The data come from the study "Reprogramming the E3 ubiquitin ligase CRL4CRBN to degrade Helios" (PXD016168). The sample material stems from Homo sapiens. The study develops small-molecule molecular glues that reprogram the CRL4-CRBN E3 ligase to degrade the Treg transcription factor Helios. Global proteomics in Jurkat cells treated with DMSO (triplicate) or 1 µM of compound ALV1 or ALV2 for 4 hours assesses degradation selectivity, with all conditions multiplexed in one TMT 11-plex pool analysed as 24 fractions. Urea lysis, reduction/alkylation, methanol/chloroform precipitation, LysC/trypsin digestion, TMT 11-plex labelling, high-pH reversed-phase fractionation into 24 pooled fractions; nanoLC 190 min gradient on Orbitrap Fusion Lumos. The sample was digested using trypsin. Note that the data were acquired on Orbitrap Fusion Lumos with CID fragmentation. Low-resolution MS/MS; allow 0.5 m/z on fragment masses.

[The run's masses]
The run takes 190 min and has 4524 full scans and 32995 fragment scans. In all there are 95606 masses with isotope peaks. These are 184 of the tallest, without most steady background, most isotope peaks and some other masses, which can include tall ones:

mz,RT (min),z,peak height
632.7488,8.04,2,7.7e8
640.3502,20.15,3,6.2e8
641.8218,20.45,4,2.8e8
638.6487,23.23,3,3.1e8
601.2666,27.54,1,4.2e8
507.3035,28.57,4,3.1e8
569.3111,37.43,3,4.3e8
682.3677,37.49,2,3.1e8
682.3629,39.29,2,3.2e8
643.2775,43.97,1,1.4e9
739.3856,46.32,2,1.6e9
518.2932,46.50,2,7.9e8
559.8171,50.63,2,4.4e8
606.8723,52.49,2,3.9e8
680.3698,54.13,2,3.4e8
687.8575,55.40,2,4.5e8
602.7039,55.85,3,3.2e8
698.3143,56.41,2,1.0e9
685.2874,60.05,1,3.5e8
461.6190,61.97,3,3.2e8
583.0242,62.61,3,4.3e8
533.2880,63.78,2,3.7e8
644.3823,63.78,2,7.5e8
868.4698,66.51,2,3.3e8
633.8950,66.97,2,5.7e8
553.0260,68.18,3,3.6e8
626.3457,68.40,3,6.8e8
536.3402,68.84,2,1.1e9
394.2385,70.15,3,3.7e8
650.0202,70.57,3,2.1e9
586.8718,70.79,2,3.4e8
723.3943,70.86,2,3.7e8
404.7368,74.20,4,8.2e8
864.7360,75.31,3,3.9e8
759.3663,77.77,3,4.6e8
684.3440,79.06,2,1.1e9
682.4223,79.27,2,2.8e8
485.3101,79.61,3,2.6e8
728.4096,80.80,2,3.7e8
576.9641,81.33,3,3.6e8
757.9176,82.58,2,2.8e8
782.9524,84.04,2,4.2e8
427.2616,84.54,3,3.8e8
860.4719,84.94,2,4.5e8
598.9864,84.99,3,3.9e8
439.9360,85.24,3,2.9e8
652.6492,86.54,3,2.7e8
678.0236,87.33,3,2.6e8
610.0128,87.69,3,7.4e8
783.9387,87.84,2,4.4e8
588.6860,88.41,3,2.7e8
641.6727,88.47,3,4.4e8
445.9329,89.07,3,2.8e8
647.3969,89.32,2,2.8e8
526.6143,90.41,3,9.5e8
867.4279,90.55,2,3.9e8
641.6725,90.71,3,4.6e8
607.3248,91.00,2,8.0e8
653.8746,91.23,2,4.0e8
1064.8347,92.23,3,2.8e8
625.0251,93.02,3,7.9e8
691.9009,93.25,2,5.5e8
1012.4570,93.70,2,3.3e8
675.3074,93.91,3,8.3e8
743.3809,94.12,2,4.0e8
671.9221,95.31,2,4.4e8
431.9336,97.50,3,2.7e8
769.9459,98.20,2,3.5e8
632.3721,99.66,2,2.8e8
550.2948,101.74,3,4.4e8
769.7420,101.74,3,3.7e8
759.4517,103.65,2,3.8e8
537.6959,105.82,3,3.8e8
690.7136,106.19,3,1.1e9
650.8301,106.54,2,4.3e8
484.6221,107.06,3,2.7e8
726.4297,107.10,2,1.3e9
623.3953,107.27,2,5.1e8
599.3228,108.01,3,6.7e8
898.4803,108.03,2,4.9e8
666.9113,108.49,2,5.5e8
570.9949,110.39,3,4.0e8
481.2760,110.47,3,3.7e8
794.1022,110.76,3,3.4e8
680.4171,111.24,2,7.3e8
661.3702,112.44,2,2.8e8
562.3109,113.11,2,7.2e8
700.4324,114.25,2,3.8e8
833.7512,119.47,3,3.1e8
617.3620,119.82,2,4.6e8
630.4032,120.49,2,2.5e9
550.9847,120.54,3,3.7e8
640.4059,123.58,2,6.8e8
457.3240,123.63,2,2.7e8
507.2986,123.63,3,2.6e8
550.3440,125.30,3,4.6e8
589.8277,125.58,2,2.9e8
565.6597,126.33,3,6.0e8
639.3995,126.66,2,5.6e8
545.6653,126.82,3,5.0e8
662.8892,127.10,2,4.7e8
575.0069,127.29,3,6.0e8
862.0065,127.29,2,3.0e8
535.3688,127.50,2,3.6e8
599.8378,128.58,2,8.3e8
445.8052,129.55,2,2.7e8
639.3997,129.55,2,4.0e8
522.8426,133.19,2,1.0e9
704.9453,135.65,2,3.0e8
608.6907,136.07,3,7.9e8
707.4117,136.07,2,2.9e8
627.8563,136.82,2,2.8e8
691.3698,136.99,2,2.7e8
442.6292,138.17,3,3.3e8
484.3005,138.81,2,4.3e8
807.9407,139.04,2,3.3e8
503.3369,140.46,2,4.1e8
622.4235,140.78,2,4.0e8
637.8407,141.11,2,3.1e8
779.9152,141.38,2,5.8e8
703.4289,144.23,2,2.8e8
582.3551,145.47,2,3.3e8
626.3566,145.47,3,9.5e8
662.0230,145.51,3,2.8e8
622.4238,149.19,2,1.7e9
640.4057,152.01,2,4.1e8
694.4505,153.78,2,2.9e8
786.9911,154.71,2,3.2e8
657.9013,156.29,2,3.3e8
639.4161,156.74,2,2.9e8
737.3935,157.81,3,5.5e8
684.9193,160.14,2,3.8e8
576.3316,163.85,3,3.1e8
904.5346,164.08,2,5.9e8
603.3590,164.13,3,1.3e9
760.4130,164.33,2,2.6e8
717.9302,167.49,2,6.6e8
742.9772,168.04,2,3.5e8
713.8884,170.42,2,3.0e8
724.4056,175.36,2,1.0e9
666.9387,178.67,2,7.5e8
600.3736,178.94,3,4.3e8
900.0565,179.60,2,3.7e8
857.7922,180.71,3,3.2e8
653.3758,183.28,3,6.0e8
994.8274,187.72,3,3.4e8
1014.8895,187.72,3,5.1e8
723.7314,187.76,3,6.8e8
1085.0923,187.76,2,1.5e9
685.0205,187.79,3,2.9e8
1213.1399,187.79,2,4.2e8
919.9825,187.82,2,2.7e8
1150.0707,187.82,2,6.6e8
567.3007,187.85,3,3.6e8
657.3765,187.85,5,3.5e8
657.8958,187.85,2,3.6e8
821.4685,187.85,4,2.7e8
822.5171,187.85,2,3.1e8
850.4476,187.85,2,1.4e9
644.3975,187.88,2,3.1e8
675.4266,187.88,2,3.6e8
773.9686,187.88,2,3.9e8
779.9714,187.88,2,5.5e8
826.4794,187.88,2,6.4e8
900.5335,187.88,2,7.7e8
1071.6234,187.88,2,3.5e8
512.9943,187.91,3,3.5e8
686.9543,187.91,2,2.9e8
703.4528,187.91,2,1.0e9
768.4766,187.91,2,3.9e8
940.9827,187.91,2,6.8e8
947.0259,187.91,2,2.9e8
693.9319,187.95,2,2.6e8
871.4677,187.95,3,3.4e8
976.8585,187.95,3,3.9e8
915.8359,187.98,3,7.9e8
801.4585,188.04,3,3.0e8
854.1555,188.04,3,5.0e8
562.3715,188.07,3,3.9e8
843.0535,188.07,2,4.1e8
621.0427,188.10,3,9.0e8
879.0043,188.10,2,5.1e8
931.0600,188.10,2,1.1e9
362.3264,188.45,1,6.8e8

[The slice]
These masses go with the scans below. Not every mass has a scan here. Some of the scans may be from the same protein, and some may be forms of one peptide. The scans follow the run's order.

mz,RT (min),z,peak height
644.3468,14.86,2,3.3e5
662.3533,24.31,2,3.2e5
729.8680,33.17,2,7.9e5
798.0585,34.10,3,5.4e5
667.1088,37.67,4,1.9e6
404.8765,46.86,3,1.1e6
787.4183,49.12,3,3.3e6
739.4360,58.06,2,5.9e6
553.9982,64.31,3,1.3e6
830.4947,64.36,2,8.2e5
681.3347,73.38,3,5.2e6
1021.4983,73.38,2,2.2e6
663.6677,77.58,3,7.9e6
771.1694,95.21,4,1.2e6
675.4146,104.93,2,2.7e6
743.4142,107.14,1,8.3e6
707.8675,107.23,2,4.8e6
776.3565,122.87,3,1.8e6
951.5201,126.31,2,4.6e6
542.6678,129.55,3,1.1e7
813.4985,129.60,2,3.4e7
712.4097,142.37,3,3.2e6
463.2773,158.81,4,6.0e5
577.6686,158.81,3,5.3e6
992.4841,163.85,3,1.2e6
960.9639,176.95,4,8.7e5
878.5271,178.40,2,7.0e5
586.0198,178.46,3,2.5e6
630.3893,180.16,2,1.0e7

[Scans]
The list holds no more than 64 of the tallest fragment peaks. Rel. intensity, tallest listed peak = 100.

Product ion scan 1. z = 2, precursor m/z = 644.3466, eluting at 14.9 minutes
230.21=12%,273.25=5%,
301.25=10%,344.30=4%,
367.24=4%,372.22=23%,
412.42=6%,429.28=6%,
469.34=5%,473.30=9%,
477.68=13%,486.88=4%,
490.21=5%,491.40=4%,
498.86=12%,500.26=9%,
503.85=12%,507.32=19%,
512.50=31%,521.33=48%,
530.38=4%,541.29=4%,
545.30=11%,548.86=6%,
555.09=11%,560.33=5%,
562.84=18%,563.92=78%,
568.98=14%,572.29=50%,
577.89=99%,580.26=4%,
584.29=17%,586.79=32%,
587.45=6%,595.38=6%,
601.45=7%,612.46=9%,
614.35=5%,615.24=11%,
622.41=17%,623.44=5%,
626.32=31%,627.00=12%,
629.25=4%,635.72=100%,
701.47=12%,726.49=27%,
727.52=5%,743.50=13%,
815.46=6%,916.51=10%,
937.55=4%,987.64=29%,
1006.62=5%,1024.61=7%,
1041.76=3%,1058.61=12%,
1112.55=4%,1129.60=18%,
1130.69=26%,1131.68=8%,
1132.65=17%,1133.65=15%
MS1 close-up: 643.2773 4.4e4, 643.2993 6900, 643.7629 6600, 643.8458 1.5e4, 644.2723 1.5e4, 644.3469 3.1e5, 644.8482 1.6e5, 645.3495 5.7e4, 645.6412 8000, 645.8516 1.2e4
Assignments: no ion series assigned
Peptide call: no confident match

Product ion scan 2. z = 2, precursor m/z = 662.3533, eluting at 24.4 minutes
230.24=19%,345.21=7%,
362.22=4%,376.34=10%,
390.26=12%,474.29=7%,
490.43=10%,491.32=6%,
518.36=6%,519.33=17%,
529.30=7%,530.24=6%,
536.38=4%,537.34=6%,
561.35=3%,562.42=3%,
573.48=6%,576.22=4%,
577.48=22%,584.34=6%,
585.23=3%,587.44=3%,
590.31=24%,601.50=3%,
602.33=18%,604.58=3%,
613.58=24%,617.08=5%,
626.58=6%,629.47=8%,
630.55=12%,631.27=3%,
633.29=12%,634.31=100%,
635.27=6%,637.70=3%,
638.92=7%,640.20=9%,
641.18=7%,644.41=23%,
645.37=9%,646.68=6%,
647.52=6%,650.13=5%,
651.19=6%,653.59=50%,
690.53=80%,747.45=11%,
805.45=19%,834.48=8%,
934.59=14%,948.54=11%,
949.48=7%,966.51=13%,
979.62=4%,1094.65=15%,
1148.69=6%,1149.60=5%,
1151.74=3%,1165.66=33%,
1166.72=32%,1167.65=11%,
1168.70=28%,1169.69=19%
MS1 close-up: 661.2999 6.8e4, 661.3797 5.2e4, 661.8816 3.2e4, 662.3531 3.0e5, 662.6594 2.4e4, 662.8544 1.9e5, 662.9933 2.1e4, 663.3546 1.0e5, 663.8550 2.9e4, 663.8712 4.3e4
Assignments: 362.22 = a(1), 376.34 = y(1), 390.26 = b(1), 490.43 = y(2), 519.33 = b(2), 577.48 = y(3), 634.31 = b(3), 635.27 = b(3) isotope, 653.59 = precursor-H2O²⁺, 690.53 = y(4), 747.45 = b(4), 805.45 = y(5), 834.48 = b(5), 934.59 = y(6), 948.54 = b(6), 949.48 = b(6) isotope
Peptide call: [TMT6plex]-C[Carbamidomethyl]EDISNK[TMT6plex]
Certainty: 0.99
From: SWI/SNF-related matrix-associated actin-dependent regulator of chromatin subfamily A containing DEAD/H box 1 (SMARCAD1, Q9H4L7)

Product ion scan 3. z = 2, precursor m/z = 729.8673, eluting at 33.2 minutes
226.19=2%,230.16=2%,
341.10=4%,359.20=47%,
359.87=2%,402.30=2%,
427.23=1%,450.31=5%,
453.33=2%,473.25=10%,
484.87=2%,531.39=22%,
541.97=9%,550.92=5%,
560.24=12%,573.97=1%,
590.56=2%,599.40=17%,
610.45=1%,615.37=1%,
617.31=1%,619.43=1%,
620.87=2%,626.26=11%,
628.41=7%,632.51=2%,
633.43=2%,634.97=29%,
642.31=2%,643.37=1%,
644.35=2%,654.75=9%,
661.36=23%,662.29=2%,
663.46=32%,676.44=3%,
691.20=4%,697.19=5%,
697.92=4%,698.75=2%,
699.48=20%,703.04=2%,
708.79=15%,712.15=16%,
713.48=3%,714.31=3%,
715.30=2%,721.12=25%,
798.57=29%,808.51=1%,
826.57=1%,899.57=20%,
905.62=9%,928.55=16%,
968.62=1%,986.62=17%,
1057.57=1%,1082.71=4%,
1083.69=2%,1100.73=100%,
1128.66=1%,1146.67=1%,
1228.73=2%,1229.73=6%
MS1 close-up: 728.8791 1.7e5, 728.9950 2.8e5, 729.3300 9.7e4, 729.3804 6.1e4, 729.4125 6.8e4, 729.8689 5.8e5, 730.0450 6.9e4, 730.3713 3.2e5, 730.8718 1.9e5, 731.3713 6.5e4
Assignments: 341.10 = y(4)-H2O, 359.20 = y(4), 473.25 = y(5), 531.39 = b(3), 560.24 = y(6), 628.41 = b(4), 661.36 = y(7), 662.29 = y(7) isotope, 699.48 = a(5), 721.12 = precursor-H2O²⁺, 798.57 = b(6), 899.57 = b(7), 928.55 = y(10), 986.62 = b(8), 1082.71 = b(9)-H2O, 1100.73 = b(9)
Peptide call: [TMT6plex]-ATEPVATSNPAGD
Certainty: 0.99
From: Inverted formin-2 (INF2, Q27J81)

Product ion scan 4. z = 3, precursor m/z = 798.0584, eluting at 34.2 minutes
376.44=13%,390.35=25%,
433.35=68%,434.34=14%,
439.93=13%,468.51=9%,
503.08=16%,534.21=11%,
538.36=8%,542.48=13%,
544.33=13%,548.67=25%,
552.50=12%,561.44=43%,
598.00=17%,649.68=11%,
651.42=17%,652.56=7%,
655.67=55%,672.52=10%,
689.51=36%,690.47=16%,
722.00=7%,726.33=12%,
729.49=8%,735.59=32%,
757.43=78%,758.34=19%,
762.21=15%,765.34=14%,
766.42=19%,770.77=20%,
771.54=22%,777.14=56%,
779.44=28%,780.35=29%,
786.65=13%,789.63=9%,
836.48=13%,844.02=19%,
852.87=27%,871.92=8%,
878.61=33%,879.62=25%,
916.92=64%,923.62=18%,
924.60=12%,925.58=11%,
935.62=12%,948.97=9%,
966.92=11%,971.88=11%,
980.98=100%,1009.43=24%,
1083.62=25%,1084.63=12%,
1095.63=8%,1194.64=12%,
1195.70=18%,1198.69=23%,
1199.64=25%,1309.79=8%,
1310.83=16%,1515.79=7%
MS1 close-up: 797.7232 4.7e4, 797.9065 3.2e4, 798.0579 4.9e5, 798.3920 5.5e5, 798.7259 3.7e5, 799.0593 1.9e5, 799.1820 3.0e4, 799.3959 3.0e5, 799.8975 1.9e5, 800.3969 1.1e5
Assignments: 376.44 = y(1), 390.35 = b(5)²⁺, 433.35 = y(2), 434.34 = y(2) isotope, 439.93 = b(6)²⁺, 468.51 = b(7)²⁺, 538.36 = b(3), 542.48 = y(7)²⁺, 548.67 = b(8)²⁺, 561.44 = y(3), 598.00 = b(9)²⁺, 649.68 = y(9)²⁺, 651.42 = b(4), 652.56 = b(4) isotope, 655.67 = b(10)²⁺, 672.52 = y(4)-NH3, 689.51 = y(4), 690.47 = y(4) isotope, 729.49 = y(10)²⁺, 735.59 = b(11)²⁺, 836.48 = y(5), 878.61 = b(6), 923.62 = y(6), 924.60 = y(6) isotope, 935.62 = b(7), 1083.62 = y(7), 1084.63 = y(7) isotope, 1095.63 = b(8), 1194.64 = b(9), 1198.69 = y(8), 1309.79 = b(10)
Peptide call: [TMT6plex]-HGNIQVGC[Carbamidomethyl]VDC[Carbamidomethyl]SM[Oxidation]QQGK[TMT6plex]
Certainty: 0.99
From: DmX-like protein 1 (DMXL1, Q9Y485)

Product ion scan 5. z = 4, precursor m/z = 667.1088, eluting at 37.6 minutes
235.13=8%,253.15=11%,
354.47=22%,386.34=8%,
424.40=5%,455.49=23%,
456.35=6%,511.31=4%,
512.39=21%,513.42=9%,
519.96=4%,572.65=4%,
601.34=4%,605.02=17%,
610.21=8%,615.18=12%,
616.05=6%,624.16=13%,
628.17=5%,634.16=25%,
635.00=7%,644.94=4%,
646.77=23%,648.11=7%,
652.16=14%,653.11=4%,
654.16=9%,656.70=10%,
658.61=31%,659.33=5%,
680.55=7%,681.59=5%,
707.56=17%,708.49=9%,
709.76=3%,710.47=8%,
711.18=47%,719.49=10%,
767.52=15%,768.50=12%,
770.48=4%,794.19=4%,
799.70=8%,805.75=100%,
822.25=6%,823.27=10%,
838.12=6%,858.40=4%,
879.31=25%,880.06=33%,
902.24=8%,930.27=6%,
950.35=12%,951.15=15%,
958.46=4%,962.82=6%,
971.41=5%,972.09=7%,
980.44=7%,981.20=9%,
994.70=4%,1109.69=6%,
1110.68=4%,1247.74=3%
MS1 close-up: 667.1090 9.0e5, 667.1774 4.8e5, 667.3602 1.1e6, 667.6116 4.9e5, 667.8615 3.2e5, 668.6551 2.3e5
Assignments: 235.13 = y(2)-H2O, 253.15 = y(2), 354.47 = y(4)²⁺, 455.49 = y(6)²⁺, 512.39 = b(4), 513.42 = b(4) isotope, 615.18 = b(12)-H2O²⁺, 624.16 = b(12)²⁺, 634.16 = y(16)³⁺, 680.55 = b(6), 707.56 = y(4), 708.49 = y(4) isotope, 710.47 = y(11)²⁺, 767.52 = b(7), 879.31 = b(17)²⁺, 950.35 = y(16)²⁺, 1109.69 = b(11), 1110.68 = b(11) isotope
Peptide call: [TMT6plex]-GPGAPASPSASHPQGLDTTPK[TMT6plex]PH
Certainty: 0.99
From: Rho GTPase-activating protein 4 (ARHGAP4, P98171)

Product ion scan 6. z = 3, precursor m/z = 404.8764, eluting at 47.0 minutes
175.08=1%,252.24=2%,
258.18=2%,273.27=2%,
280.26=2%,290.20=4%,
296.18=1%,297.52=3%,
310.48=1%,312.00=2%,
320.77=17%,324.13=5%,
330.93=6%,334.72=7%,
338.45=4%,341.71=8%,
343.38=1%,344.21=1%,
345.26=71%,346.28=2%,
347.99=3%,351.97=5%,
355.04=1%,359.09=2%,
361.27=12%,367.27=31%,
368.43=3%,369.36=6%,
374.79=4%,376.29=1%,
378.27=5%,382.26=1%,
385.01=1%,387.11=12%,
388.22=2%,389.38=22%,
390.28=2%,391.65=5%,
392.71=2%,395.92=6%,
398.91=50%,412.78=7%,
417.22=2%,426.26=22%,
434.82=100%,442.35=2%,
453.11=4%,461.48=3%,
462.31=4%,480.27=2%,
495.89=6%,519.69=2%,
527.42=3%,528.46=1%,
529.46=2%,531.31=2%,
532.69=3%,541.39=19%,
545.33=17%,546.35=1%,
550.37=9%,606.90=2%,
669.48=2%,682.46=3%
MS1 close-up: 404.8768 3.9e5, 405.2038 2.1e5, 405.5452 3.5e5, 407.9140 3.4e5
Assignments: 341.71 = y(5)²⁺, 345.26 = b(1), 361.27 = b(6)³⁺, 389.38 = y(3), 390.28 = y(3) isotope, 398.91 = precursor-H2O³⁺, 412.78 = b(4)²⁺, 434.82 = y(6)²⁺, 461.48 = b(5)²⁺, 541.39 = b(6)²⁺, 545.33 = y(4), 546.35 = y(4) isotope, 682.46 = y(5)
Peptide call: [TMT6plex]-DWHRPC[Carbamidomethyl]L
Certainty: 0.98
From: Cysteine-rich protein 1 (CRIP1, P50238) (or a close relative)

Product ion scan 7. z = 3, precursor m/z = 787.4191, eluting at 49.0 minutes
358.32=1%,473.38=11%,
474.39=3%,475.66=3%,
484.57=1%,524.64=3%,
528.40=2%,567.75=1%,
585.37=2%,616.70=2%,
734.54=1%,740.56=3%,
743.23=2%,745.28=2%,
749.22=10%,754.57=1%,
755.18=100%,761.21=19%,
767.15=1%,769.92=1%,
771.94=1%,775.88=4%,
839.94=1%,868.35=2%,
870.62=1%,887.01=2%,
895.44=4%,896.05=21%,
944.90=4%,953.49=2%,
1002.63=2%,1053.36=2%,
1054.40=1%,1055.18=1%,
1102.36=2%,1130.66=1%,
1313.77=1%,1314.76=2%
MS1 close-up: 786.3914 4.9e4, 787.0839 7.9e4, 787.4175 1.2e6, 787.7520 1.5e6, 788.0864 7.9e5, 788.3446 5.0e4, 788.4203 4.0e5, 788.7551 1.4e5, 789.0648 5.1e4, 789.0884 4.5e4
Assignments: 473.38 = y(2), 474.39 = y(2) isotope, 524.64 = y(7)²⁺, 755.18 = precursor-H3PO4³⁺, 761.21 = y(12)²⁺, 895.44 = b(17)-H3PO4²⁺, 944.90 = b(17)²⁺
Peptide call: [TMT6plex]-QGLGPASTTSPSPGPRS[Phospho]PK[TMT6plex]
Certainty: 0.75
Not ruled out: [TMT6plex]-QGLGPASTTSPS[Phospho]PGPRSPK[TMT6plex], probability 0.10; [TMT6plex]-QGLGPASTTS[Phospho]PSPGPRSPK[TMT6plex], probability 0.05
These differ only in where the modification sits.
From: Rho GTPase-activating protein 4 (ARHGAP4, P98171)

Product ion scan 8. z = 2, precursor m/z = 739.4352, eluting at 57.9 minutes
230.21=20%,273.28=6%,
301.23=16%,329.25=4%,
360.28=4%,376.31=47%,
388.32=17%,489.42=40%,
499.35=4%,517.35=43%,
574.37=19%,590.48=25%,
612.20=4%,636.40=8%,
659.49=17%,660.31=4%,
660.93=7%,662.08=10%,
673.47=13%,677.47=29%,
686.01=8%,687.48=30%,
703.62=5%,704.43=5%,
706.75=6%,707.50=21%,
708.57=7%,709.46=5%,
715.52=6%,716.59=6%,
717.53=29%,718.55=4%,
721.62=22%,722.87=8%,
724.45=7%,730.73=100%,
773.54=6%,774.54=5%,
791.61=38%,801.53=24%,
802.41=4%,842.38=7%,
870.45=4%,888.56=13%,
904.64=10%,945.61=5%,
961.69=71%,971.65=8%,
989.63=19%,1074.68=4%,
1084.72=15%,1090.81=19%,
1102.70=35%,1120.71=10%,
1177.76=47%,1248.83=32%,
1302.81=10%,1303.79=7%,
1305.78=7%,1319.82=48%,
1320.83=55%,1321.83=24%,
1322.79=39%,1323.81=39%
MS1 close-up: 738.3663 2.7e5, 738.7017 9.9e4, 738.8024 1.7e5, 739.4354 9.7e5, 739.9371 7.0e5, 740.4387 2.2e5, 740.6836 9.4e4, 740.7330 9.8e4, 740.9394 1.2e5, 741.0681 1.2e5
Assignments: 273.28 = a(1), 301.23 = b(1), 360.28 = a(2), 376.31 = y(1), 388.32 = b(2), 489.42 = y(2) or a(3), 499.35 = b(3)-H2O, 517.35 = b(3), 574.37 = b(4), 590.48 = y(3), 659.49 = y(4)-H2O or a(5), 677.47 = y(4), 687.48 = b(5), 730.73 = precursor-H2O²⁺, 791.61 = y(5), 801.53 = b(6), 802.41 = b(6) isotope, 870.45 = b(7)-H2O, 888.56 = b(7), 904.64 = y(6), 961.69 = y(7), 971.65 = b(8)-H2O, 989.63 = b(8), 1074.68 = a(9), 1084.72 = b(9)-H2O, 1090.81 = y(8), 1102.70 = b(9), 1177.76 = y(9)
Peptide call: [TMT6plex]-ASEGLNSTLK[TMT6plex]
Certainty: 0.99
From: tRNA:m(4)X modification enzyme TRM13 homolog (TRMT13, Q9NUP7)

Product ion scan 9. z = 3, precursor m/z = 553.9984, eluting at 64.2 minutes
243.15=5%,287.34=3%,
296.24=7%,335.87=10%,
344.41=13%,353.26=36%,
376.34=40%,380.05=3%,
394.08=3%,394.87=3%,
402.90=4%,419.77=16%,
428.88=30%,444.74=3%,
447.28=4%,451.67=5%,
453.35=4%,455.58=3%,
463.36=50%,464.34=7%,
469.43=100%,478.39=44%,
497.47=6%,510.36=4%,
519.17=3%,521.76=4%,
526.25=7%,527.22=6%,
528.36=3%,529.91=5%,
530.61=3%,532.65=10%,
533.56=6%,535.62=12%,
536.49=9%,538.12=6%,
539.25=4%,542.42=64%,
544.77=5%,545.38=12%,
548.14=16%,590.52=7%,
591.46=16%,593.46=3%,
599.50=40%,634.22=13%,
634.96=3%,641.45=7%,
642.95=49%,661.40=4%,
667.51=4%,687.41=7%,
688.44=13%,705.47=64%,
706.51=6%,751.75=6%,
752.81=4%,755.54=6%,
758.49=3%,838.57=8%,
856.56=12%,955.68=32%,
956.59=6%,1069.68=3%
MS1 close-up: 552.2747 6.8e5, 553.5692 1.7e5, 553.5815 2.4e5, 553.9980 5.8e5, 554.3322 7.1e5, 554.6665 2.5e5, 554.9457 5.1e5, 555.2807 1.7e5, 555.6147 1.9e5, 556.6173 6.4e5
Assignments: 296.24 = y(3)²⁺, 353.26 = y(4)²⁺, 376.34 = y(1), 402.90 = y(5)²⁺, 419.77 = b(6)-H2O²⁺, 428.88 = b(6)²⁺, 453.35 = y(6)²⁺, 463.36 = y(2), 464.34 = y(2) isotope, 469.43 = b(7)-H2O²⁺, 478.39 = b(7)²⁺, 535.62 = b(8)²⁺, 548.14 = precursor-H2O³⁺, 591.46 = y(3), 599.50 = b(9)²⁺, 641.45 = b(4), 642.95 = b(10)²⁺, 687.41 = y(4)-H2O, 688.44 = y(4)-NH3, 705.47 = y(4), 706.51 = y(4) isotope, 755.54 = b(5), 838.57 = b(6)-H2O, 856.56 = b(6), 955.68 = b(7), 956.59 = b(7) isotope, 1069.68 = b(8)
Peptide call: [TMT6plex]-VQALNTVNQSK[TMT6plex]
Certainty: 0.99
From: SH3 and PX domain-containing protein 2A (SH3PXD2A, Q5TCZ1)

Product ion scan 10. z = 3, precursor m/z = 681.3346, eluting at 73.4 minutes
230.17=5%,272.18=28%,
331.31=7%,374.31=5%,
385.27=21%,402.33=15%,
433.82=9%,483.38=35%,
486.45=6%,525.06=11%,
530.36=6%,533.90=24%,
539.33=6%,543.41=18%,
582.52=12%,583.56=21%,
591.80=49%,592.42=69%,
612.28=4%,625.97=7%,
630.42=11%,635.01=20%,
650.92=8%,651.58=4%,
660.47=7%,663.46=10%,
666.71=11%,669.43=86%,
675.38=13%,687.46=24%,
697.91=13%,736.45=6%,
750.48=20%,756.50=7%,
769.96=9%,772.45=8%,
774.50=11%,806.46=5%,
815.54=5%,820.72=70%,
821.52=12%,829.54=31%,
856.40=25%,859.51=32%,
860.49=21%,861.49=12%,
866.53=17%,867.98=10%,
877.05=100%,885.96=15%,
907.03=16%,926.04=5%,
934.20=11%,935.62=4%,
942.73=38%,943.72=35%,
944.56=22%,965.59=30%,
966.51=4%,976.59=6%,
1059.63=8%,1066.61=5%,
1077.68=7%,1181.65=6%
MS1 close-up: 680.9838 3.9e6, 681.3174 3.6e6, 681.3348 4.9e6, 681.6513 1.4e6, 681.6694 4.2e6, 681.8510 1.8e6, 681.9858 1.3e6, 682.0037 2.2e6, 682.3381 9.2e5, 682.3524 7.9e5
Assignments: 272.18 = y(2), 385.27 = y(3), 433.82 = b(6)²⁺, 483.38 = b(7)²⁺, 486.45 = y(4), 530.36 = y(11)-H2O²⁺, 533.90 = b(8)²⁺, 539.33 = y(11)²⁺, 543.41 = y(5), 582.52 = b(9)-H2O²⁺, 625.97 = b(10)-H2O²⁺, 630.42 = y(6), 635.01 = b(10)²⁺, 669.43 = b(11)-H2O²⁺ or y(7)-H2O, 675.38 = precursor-H2O³⁺, 687.46 = y(7), 697.91 = b(12)-H2O²⁺, 750.48 = b(13)²⁺, 756.50 = y(8)-H2O, 769.96 = b(14)-H2O²⁺, 774.50 = y(8), 820.72 = b(15)-H2O²⁺, 829.54 = b(15)²⁺, 866.53 = b(6), 877.05 = b(16)-H2O²⁺, 885.96 = b(16)²⁺, 965.59 = b(7), 966.51 = b(7) isotope, 976.59 = y(10), 1059.63 = y(11)-H2O, 1066.61 = b(8), 1077.68 = y(11), 1181.65 = b(9)
Peptide call: [TMT6plex]-SFSEDAVTDSSGSGTLPR
Certainty: 0.99
From: Inverted formin-2 (INF2, Q27J81)

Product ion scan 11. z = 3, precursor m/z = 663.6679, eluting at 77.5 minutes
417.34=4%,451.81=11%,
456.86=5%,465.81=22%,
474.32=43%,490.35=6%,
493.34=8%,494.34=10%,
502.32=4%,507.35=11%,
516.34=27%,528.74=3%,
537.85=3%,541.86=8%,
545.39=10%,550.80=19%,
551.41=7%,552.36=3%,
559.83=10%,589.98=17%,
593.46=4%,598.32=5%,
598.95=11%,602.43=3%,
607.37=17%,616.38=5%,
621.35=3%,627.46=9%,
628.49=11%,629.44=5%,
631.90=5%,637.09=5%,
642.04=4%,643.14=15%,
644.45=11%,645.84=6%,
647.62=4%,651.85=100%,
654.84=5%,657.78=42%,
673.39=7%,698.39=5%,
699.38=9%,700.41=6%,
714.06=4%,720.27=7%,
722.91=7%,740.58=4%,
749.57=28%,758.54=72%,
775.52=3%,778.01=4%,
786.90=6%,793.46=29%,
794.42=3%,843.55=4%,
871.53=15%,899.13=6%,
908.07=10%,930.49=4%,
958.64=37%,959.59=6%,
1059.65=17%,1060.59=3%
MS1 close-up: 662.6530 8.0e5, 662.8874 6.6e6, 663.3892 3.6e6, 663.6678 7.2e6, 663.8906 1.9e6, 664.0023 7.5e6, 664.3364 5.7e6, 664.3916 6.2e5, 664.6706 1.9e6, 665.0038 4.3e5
Assignments: 417.34 = y(3), 465.81 = b(6)²⁺, 474.32 = b(2), 507.35 = b(7)-H2O²⁺, 516.34 = b(7)²⁺, 545.39 = y(4), 550.80 = b(8)-H2O²⁺, 559.83 = b(8)²⁺, 589.98 = y(10)-H2O²⁺, 593.46 = a(3), 598.95 = y(10)²⁺, 607.37 = b(9)-H2O²⁺, 616.38 = b(9)²⁺, 621.35 = b(3), 627.46 = y(5)-NH3, 644.45 = y(5), 657.78 = precursor-H2O³⁺, 673.39 = b(10)²⁺, 722.91 = b(11)²⁺, 749.57 = y(13)-H2O²⁺, 758.54 = y(6) or y(13)²⁺, 793.46 = b(5), 794.42 = b(5) isotope, 843.55 = b(13)²⁺, 871.53 = y(7), 908.07 = b(14)²⁺, 930.49 = b(6), 958.64 = y(8), 959.59 = y(8) isotope, 1059.65 = y(9), 1060.59 = y(9) isotope
Peptide call: [TMT6plex]-EDFGDHTSLNVQLER
Certainty: 0.99
From: RB1-inducible coiled-coil protein 1 (RB1CC1, Q8TDY2)

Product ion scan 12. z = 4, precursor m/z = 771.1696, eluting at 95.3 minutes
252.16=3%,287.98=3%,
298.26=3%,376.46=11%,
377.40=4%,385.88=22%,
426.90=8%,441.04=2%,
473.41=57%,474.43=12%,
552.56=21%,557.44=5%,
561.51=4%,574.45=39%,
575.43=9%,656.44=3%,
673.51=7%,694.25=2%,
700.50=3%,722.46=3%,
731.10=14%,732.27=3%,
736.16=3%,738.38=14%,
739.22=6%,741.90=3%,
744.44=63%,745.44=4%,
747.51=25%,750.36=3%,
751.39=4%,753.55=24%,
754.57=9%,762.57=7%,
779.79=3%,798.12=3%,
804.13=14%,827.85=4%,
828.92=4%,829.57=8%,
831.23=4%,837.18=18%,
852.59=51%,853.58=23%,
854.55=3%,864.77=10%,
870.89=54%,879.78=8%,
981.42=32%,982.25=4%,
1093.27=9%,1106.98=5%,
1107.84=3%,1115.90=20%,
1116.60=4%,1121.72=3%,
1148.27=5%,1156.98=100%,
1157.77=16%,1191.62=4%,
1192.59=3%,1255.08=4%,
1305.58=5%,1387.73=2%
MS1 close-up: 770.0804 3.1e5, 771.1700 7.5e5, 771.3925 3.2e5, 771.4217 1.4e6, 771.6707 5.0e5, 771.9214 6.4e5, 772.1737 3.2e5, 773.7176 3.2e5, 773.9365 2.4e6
Assignments: 376.46 = y(1), 385.88 = y(5)²⁺, 473.41 = y(2), 474.43 = y(2) isotope, 574.45 = y(3), 575.43 = y(3) isotope, 673.51 = y(4), 744.44 = y(19)³⁺, 753.55 = b(5), 754.57 = b(5) isotope, 852.59 = b(6), 853.58 = b(6) isotope, 981.42 = y(16)²⁺, 1115.90 = y(19)²⁺, 1121.72 = b(9), 1156.98 = b(20)²⁺
Peptide call: [TMT6plex]-TPEPVVPTAPEPHPTTSTDQPVTPK[TMT6plex]
Certainty: 0.90
From: Mediator of DNA damage checkpoint protein 1 (MDC1, Q14676)

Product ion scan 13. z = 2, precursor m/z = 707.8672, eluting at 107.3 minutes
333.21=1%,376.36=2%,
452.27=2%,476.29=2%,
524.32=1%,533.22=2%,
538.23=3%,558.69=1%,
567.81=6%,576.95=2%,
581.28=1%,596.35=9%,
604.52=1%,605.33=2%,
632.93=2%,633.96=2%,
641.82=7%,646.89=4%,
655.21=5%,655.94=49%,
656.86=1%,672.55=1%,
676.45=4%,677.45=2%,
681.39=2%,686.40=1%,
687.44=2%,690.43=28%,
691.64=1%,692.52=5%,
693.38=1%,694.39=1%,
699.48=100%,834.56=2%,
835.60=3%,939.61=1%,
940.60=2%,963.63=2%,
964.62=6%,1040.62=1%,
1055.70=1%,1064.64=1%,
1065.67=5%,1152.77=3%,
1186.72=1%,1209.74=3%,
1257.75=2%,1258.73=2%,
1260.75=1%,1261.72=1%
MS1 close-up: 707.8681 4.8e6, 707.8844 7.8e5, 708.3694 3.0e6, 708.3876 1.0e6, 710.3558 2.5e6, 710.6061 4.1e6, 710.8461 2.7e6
Assignments: 452.27 = y(5), 676.45 = y(7)-H2O, 677.45 = y(7)-H2O isotope, 963.63 = b(6)
Peptide call: [TMT6plex]-LQSYLETSGTS
Certainty: 0.99
From: Protein AF-9 (MLLT3, P42568)

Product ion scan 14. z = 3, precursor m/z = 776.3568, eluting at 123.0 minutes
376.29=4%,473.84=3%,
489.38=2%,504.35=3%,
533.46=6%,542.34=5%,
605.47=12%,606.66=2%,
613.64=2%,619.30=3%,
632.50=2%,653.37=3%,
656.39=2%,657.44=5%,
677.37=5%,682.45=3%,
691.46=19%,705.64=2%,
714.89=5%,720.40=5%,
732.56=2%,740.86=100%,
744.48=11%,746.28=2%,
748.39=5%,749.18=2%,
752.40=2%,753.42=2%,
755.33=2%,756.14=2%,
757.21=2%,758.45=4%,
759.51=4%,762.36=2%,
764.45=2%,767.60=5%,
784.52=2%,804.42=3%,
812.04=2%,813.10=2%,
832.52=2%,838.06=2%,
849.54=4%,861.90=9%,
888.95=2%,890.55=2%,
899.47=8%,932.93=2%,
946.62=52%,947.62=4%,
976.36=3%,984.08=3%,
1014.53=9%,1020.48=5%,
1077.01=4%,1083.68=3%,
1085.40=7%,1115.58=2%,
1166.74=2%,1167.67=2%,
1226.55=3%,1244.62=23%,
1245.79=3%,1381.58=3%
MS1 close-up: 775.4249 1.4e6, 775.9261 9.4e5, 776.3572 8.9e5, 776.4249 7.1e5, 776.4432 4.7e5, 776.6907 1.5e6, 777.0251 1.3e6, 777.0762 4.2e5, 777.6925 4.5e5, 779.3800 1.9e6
Assignments: 473.84 = y(8)²⁺, 542.34 = y(9)²⁺, 605.47 = y(5), 606.66 = y(5) isotope, 653.37 = b(3), 657.44 = y(11)²⁺, 691.46 = b(9)²⁺, 714.89 = y(12)²⁺, 720.40 = y(6), 804.42 = b(11)²⁺, 832.52 = y(7)-NH3, 849.54 = y(7), 861.90 = b(12)²⁺, 890.55 = b(13)²⁺, 899.47 = b(5), 946.62 = y(8), 947.62 = y(8) isotope, 984.08 = y(16)²⁺, 1014.53 = b(6), 1020.48 = b(15)²⁺, 1077.01 = b(16)²⁺, 1083.68 = y(9), 1115.58 = b(7), 1226.55 = b(8)-H2O, 1244.62 = b(8), 1245.79 = b(8) isotope, 1381.58 = b(9)
Peptide call: [TMT6plex]-MYEMDDTEHPEDGIFIR
Certainty: 0.99
From: Mitotic checkpoint protein BUB3 (BUB3, O43684)

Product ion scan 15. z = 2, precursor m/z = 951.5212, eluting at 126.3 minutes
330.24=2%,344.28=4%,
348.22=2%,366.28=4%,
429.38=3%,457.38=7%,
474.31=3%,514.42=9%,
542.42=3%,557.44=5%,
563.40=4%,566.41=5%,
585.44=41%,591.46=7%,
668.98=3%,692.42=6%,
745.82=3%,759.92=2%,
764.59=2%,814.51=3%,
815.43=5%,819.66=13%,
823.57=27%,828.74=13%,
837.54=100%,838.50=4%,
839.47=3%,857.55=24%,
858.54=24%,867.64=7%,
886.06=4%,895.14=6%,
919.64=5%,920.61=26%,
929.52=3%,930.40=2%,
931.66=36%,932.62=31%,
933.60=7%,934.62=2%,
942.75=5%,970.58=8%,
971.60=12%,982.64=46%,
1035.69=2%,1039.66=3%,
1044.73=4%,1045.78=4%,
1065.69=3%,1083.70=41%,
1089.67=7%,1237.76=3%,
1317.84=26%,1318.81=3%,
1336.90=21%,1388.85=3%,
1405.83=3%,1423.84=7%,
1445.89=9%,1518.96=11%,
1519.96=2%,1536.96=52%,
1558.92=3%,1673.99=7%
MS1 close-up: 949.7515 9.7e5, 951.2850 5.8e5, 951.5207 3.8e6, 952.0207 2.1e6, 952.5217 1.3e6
Assignments: no ion series assigned
Peptide call: no peptide assigned

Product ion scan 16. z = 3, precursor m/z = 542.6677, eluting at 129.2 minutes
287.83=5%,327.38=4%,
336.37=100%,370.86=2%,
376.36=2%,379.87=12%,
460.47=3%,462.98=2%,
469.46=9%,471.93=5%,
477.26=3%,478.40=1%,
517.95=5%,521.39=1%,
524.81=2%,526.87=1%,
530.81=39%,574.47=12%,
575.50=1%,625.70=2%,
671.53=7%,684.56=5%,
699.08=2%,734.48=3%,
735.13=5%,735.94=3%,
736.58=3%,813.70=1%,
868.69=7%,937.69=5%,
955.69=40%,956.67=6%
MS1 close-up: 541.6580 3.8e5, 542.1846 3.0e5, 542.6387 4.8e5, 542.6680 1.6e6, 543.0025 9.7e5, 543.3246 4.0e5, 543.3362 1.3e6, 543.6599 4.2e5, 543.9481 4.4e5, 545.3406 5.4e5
Assignments: 287.83 = y(3)²⁺, 336.37 = y(4)²⁺, 376.36 = y(1), 379.87 = y(5)²⁺, 460.47 = y(2)-NH3, 462.98 = y(7)-H2O²⁺, 469.46 = b(7)-H2O²⁺, 471.93 = y(7)²⁺, 517.95 = b(8)-H2O²⁺, 574.47 = y(3), 575.50 = y(3) isotope, 671.53 = y(4), 684.56 = b(4), 868.69 = b(6), 937.69 = b(7)-H2O, 955.69 = b(7), 956.67 = b(7) isotope
Peptide call: [TMT6plex]-LLLDPSSPPTK[TMT6plex]
Certainty: 0.99
From: Ragulator complex protein LAMTOR1 (LAMTOR1, Q6IAA8)

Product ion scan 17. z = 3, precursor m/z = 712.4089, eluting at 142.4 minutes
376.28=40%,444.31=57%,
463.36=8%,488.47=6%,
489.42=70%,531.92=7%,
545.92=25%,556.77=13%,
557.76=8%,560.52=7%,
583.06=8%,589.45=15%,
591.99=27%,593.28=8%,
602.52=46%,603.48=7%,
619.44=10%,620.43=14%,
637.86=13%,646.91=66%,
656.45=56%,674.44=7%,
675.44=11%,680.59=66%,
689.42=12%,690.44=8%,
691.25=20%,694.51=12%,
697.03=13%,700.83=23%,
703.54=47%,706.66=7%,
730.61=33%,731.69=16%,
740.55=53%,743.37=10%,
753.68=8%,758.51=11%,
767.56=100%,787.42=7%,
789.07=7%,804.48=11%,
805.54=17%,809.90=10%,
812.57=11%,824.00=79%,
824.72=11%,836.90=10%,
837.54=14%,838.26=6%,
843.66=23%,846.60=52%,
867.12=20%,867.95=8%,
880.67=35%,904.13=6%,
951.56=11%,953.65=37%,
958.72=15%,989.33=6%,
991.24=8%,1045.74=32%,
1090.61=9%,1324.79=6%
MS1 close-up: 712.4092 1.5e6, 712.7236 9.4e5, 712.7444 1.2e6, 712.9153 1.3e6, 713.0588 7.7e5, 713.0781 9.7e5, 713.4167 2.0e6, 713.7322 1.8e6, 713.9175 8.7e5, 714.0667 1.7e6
Assignments: 376.28 = y(1), 444.31 = b(2), 489.42 = y(2), 545.92 = b(8)²⁺, 583.06 = y(8)-H2O²⁺, 589.45 = b(9)²⁺, 591.99 = y(8)²⁺, 602.52 = y(3), 603.48 = y(3) isotope, 637.86 = b(10)-H2O²⁺, 646.91 = b(10)²⁺, 656.45 = b(4), 694.51 = b(11)-H2O²⁺, 697.03 = y(10)²⁺, 703.54 = b(11)²⁺, 706.66 = precursor-H2O³⁺, 730.61 = y(4), 731.69 = y(4) isotope, 740.55 = y(11)²⁺, 743.37 = b(5), 758.51 = b(12)-H2O²⁺, 767.56 = b(12)²⁺, 789.07 = y(12)-H2O²⁺, 824.00 = b(13)²⁺, 837.54 = y(13)-H2O²⁺, 843.66 = y(5), 846.60 = y(13)²⁺, 880.67 = b(14)²⁺, 904.13 = y(14)²⁺, 953.65 = b(7), 958.72 = y(6), 1045.74 = y(7), 1090.61 = b(8)
Peptide call: [TMT6plex]-VDPDSPLHSDLQILK[TMT6plex]
Certainty: 0.99
From: Ubiquitin-conjugating enzyme E2 Q2 (UBE2Q2, Q8WVN8)

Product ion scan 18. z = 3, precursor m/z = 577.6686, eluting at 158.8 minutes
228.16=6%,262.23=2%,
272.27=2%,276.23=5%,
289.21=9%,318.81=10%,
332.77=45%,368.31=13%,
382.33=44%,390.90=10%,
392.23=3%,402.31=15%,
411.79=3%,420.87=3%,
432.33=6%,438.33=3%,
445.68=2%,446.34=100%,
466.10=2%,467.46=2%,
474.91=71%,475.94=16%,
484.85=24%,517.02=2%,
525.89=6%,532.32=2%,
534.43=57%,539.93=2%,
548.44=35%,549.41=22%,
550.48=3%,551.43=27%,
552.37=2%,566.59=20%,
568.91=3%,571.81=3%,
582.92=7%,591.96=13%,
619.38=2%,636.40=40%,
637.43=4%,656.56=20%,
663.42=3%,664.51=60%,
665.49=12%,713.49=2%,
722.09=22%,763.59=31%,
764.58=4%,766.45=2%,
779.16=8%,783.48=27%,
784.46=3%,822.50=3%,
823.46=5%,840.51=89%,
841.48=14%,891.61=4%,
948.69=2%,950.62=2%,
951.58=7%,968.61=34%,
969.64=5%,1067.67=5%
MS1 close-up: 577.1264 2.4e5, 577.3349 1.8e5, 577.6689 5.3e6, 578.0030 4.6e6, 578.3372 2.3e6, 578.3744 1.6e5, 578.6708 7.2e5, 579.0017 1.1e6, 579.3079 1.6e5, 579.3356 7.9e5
Assignments: 276.23 = b(3)²⁺, 289.21 = y(2), 318.81 = y(5)²⁺, 332.77 = b(4)²⁺, 382.33 = b(5)²⁺, 392.23 = y(6)²⁺, 402.31 = y(3), 411.79 = y(7)-H2O²⁺, 420.87 = y(7)²⁺, 438.33 = b(2), 446.34 = b(6)²⁺, 474.91 = b(7)²⁺, 484.85 = y(8)²⁺, 534.43 = y(9)²⁺, 548.44 = b(8)²⁺, 549.41 = y(4), 550.48 = y(4) isotope, 551.43 = b(3), 552.37 = b(3) isotope, 591.96 = b(9)²⁺, 636.40 = y(5), 637.43 = y(5) isotope, 656.56 = b(10)-H2O²⁺, 664.51 = b(4), 722.09 = b(11)²⁺, 763.59 = b(5), 764.58 = b(5) isotope, 779.16 = b(12)²⁺, 783.48 = y(6), 784.46 = y(6) isotope, 822.50 = y(7)-H2O, 823.46 = y(7)-NH3, 840.51 = y(7), 841.48 = y(7) isotope, 891.61 = b(6), 948.69 = b(7), 951.58 = y(8)-NH3, 968.61 = y(8), 969.64 = y(8) isotope, 1067.67 = y(9)
Peptide call: [TMT6plex]-HALIVQGFSFLNR
Certainty: 0.99
From: General transcription factor 3C polypeptide 3 (GTF3C3, Q9Y5Q9)

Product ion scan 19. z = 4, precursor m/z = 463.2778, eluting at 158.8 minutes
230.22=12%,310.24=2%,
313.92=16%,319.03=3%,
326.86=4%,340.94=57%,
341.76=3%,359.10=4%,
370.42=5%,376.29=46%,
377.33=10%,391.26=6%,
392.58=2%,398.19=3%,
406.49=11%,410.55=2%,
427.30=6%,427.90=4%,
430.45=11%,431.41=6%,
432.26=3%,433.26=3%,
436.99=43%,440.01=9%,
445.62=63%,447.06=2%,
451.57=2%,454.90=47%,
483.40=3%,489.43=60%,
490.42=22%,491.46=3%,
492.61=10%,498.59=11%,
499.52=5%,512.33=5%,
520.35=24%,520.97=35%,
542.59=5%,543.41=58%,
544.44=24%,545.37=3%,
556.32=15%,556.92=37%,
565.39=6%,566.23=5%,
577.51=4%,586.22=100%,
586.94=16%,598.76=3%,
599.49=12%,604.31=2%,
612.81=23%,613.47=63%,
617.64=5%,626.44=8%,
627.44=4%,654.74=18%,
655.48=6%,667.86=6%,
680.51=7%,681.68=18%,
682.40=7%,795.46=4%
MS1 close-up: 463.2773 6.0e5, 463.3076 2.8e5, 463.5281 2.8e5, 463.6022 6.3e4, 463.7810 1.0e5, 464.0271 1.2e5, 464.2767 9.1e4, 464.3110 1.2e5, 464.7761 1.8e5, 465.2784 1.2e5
Assignments: 313.92 = y(3)²⁺, 340.94 = b(4)²⁺, 376.29 = y(1), 377.33 = y(1) isotope, 406.49 = b(5)²⁺, 427.30 = y(5)²⁺, 430.45 = b(2), 436.99 = y(8)³⁺, 454.90 = b(9)³⁺, 489.43 = y(2), 490.42 = y(2) isotope, 492.61 = b(10)³⁺, 520.35 = y(6)²⁺, 543.41 = b(3), 544.44 = b(3) isotope, 556.32 = b(7)²⁺, 586.22 = y(7)²⁺, 612.81 = b(8)²⁺, 626.44 = y(3), 627.44 = y(3) isotope, 654.74 = y(8)²⁺, 680.51 = b(4), 681.68 = b(9)²⁺
Peptide call: [TMT6plex]-SLLHMWNLHLK[TMT6plex]
Certainty: 0.99
From: DmX-like protein 1 (DMXL1, Q9Y485)

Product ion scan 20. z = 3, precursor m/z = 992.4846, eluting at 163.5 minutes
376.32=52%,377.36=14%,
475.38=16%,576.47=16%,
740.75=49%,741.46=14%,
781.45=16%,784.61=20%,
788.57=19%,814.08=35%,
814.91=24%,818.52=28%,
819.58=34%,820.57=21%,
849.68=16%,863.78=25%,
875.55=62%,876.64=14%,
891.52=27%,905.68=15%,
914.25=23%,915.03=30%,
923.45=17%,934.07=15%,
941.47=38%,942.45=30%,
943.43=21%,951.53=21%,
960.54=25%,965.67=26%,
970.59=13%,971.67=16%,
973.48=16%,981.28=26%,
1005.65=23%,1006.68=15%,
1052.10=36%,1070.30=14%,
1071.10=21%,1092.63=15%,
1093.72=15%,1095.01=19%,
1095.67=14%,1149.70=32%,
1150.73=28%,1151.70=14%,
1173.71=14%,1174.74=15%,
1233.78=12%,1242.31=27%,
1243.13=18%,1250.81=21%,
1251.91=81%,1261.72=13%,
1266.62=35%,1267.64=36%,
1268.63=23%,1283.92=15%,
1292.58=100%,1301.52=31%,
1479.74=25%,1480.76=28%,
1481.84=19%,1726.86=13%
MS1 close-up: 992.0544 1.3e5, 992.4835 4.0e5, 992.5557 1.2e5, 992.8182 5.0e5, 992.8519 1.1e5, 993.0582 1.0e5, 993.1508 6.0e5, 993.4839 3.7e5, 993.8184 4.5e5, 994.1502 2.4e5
Assignments: 376.32 = y(1), 377.36 = y(1) isotope, 475.38 = y(2), 576.47 = y(3), 740.75 = b(10)²⁺, 781.45 = b(4), 814.08 = b(11)²⁺, 819.58 = y(5), 820.57 = y(5) isotope, 863.78 = b(12)²⁺, 914.25 = b(13)²⁺, 923.45 = b(5)-H2O, 941.47 = b(5), 960.54 = y(15)-H2O²⁺, 1005.65 = y(6), 1006.68 = y(6) isotope, 1092.63 = y(7), 1149.70 = y(8), 1150.73 = y(8) isotope, 1233.78 = y(9)-NH3, 1242.31 = b(19)-H2O²⁺, 1250.81 = y(9), 1266.62 = b(8), 1479.74 = b(10), 1480.76 = b(10) isotope
Peptide call: [TMT6plex]-C[Carbamidomethyl]VEYC[Carbamidomethyl]PEVNVM[Oxidation]VTGSWDQTVK[TMT6plex]
Certainty: 0.99
From: Mitotic checkpoint protein BUB3 (BUB3, O43684)

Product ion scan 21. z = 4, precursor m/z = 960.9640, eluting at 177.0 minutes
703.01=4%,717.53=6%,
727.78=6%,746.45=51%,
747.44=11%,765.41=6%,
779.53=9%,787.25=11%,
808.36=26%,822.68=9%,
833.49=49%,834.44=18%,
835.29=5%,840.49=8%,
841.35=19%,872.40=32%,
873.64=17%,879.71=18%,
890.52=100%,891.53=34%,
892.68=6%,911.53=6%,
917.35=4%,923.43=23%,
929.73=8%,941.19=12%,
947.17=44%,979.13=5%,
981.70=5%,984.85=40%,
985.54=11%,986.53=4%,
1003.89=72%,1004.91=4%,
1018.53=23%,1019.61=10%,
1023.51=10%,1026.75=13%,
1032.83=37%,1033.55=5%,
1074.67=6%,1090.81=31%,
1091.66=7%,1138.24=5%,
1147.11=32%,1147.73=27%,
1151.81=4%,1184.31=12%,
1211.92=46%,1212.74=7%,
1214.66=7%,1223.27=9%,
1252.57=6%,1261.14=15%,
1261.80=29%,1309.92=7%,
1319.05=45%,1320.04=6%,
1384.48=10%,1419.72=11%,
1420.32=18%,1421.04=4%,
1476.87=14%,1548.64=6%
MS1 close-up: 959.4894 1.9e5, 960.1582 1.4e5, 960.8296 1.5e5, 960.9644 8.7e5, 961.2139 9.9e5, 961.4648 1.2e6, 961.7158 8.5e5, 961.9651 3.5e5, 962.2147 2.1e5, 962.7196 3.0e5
Assignments: 717.53 = b(4), 746.45 = y(6), 747.44 = y(6) isotope, 822.68 = b(13)²⁺ or y(15)-H2O²⁺, 833.49 = y(7), 834.44 = y(7) isotope, 890.52 = y(8), 891.53 = y(8) isotope, 985.54 = y(9)-H2O, 1018.53 = b(7), 1019.61 = b(7) isotope, 1026.75 = b(17)²⁺, 1074.67 = y(10), 1090.81 = b(19)²⁺, 1138.24 = b(20)-H2O²⁺, 1147.11 = b(20)²⁺, 1211.92 = b(21)²⁺, 1214.66 = b(9), 1261.14 = b(22)²⁺, 1319.05 = b(23)²⁺, 1384.48 = b(24)²⁺, 1419.72 = y(13)
Peptide call: [TMT6plex]-EMQVTEAPVTQEAVN[Deamidated]GHGALEVDMALGSPEMDVR
Certainty: 0.45
Not ruled out: [TMT6plex]-EMQVTEAPVTQ[Deamidated]EAVNGHGALEVDMALGSPEMDVR, probability 0.20
These differ only in where the modification sits.
From: DNA-directed RNA polymerase I subunit RPA34 (POLR1G, O15446), if the peptide is right

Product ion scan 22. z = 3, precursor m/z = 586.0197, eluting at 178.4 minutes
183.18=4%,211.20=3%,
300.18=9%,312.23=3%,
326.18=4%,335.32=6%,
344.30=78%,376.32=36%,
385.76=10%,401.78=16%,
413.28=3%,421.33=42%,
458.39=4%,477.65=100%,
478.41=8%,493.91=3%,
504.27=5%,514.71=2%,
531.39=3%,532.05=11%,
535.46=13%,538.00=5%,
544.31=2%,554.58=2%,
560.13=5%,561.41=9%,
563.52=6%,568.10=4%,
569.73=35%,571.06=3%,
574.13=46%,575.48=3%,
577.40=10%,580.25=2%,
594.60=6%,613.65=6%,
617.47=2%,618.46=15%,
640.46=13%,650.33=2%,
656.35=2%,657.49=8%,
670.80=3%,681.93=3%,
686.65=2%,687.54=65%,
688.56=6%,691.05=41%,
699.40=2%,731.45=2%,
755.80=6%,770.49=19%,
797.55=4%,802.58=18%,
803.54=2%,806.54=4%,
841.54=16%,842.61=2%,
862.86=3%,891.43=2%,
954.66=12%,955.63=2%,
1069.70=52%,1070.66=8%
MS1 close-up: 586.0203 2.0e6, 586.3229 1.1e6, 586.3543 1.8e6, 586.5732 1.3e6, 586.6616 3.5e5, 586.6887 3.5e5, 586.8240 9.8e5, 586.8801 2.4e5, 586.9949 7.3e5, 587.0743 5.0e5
Assignments: 344.30 = y(4)²⁺, 376.32 = y(1), 385.76 = b(5)²⁺, 401.78 = y(5)²⁺, 421.33 = b(6)²⁺, 458.39 = y(6)²⁺, 477.65 = b(7)²⁺ or y(2), 493.91 = y(7)²⁺, 535.46 = b(8)²⁺, 544.31 = b(3), 640.46 = b(10)²⁺, 657.49 = b(4), 681.93 = b(11)-H2O²⁺, 687.54 = y(4), 688.56 = y(4) isotope, 691.05 = b(11)²⁺, 770.49 = b(5), 802.58 = y(5), 803.54 = y(5) isotope, 841.54 = b(6), 842.61 = b(6) isotope, 954.66 = b(7), 955.63 = b(7) isotope, 1069.70 = b(8), 1070.66 = b(8) isotope
Peptide call: [TMT6plex]-PGC[Carbamidomethyl]IIALDPITK[TMT6plex]
Certainty: 0.99
From: DmX-like protein 1 (DMXL1, Q9Y485)

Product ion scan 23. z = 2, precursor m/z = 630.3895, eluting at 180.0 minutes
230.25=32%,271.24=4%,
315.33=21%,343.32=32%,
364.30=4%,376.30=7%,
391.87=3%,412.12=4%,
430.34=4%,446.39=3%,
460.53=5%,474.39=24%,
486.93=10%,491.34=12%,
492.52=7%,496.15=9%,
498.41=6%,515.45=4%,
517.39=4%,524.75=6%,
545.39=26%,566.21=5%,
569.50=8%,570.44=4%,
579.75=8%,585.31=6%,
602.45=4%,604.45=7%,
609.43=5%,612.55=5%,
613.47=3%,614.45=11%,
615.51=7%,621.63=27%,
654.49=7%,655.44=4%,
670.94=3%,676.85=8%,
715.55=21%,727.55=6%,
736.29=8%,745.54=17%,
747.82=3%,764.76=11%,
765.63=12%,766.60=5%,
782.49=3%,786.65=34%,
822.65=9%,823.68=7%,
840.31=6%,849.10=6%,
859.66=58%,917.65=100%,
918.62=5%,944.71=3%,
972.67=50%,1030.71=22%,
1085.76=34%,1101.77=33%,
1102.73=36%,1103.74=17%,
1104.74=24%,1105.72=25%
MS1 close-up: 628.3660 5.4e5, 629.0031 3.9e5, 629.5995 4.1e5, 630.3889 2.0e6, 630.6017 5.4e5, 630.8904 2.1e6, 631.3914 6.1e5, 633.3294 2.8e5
Assignments: 271.24 = y(2)-NH3, 315.33 = a(1), 343.32 = b(1), 446.39 = a(2), 474.39 = b(2), 498.41 = y(4)-NH3, 515.45 = y(4), 517.39 = a(3), 545.39 = b(3), 604.45 = a(4), 614.45 = b(4)-H2O, 621.63 = precursor-H2O²⁺, 715.55 = y(6), 727.55 = b(5)-H2O, 745.54 = b(5), 786.65 = y(7), 859.66 = b(6), 917.65 = y(8), 918.62 = y(8) isotope, 944.71 = a(7), 972.67 = b(7), 1085.76 = b(8)
Peptide call: [TMT6plex]-IMASLNLLR
Certainty: 0.99
From: Glomulin (GLMN, Q92990)

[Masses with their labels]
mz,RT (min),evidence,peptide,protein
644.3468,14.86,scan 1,unassigned,-
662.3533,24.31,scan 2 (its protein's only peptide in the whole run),[TMT6plex]-C[Carbamidomethyl]EDISNK[TMT6plex],SMARCAD1 (rests on one peptide)
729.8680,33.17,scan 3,[TMT6plex]-ATEPVATSNPAGD,INF2
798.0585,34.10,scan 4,[TMT6plex]-HGNIQVGC[Carbamidomethyl]VDC[Carbamidomethyl]SM[Oxidation]QQGK[TMT6plex],DMXL1
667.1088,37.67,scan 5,[TMT6plex]-GPGAPASPSASHPQGLDTTPK[TMT6plex]PH,ARHGAP4
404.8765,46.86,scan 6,[TMT6plex]-DWHRPC[Carbamidomethyl]L,CRIP1 (or a close relative)
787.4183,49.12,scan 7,[TMT6plex]-QGLGPASTTSPSPGPRS[Phospho]PK[TMT6plex] (site uncertain),ARHGAP4
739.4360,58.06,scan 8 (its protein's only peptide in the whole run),[TMT6plex]-ASEGLNSTLK[TMT6plex],TRMT13 (rests on one peptide)
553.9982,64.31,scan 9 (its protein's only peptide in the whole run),[TMT6plex]-VQALNTVNQSK[TMT6plex],SH3PXD2A (rests on one peptide)
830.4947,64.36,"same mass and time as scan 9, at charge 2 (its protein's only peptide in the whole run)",[TMT6plex]-VQALNTVNQSK[TMT6plex],SH3PXD2A (rests on one peptide)
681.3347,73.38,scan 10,[TMT6plex]-SFSEDAVTDSSGSGTLPR,INF2
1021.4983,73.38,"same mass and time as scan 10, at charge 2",[TMT6plex]-SFSEDAVTDSSGSGTLPR,INF2
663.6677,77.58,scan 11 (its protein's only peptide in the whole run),[TMT6plex]-EDFGDHTSLNVQLER,RB1CC1 (rests on one peptide)
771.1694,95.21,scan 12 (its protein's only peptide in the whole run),[TMT6plex]-TPEPVVPTAPEPHPTTSTDQPVTPK[TMT6plex],MDC1 (rests on one peptide)
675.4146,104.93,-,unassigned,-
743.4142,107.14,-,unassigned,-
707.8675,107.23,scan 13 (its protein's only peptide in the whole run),[TMT6plex]-LQSYLETSGTS,MLLT3 (rests on one peptide)
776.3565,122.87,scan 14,[TMT6plex]-MYEMDDTEHPEDGIFIR,BUB3
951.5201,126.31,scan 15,unassigned,-
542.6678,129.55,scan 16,[TMT6plex]-LLLDPSSPPTK[TMT6plex],LAMTOR1
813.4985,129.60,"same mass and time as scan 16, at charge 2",[TMT6plex]-LLLDPSSPPTK[TMT6plex],LAMTOR1
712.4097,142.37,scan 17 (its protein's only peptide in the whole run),[TMT6plex]-VDPDSPLHSDLQILK[TMT6plex],UBE2Q2 (rests on one peptide)
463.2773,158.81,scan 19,[TMT6plex]-SLLHMWNLHLK[TMT6plex],DMXL1
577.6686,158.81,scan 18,[TMT6plex]-HALIVQGFSFLNR,GTF3C3
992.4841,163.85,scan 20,[TMT6plex]-C[Carbamidomethyl]VEYC[Carbamidomethyl]PEVNVM[Oxidation]VTGSWDQTVK[TMT6plex],BUB3
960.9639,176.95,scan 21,[TMT6plex]-EMQVTEAPVTQEAVN[Deamidated]GHGALEVDMALGSPEMDVR (only a guess),"POLR1G, if the peptide is right"
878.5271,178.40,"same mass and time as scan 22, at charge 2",[TMT6plex]-PGC[Carbamidomethyl]IIALDPITK[TMT6plex],DMXL1
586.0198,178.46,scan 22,[TMT6plex]-PGC[Carbamidomethyl]IIALDPITK[TMT6plex],DMXL1
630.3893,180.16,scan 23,[TMT6plex]-IMASLNLLR,GLMN

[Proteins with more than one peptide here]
- Scans 3 and 10: 2 peptides of Inverted formin-2 (INF2, Q27J81). These scans cover residues 1010-1022 and 1192-1209 of its 1249 residues.
- Scans 4, 19 and 22: 3 peptides of DmX-like protein 1 (DMXL1, Q9Y485). These scans cover residues 55-71, 810-821 and 880-890 of its 3027 residues.
- Scans 5 and 7: 2 peptides of Rho GTPase-activating protein 4 (ARHGAP4, P98171). These scans cover residues 890-908 and 924-946 of its 946 residues.
- Scans 14 and 20: 2 peptides of Mitotic checkpoint protein BUB3 (BUB3, O43684). These scans cover residues 101-121 and 298-314 of its 328 residues.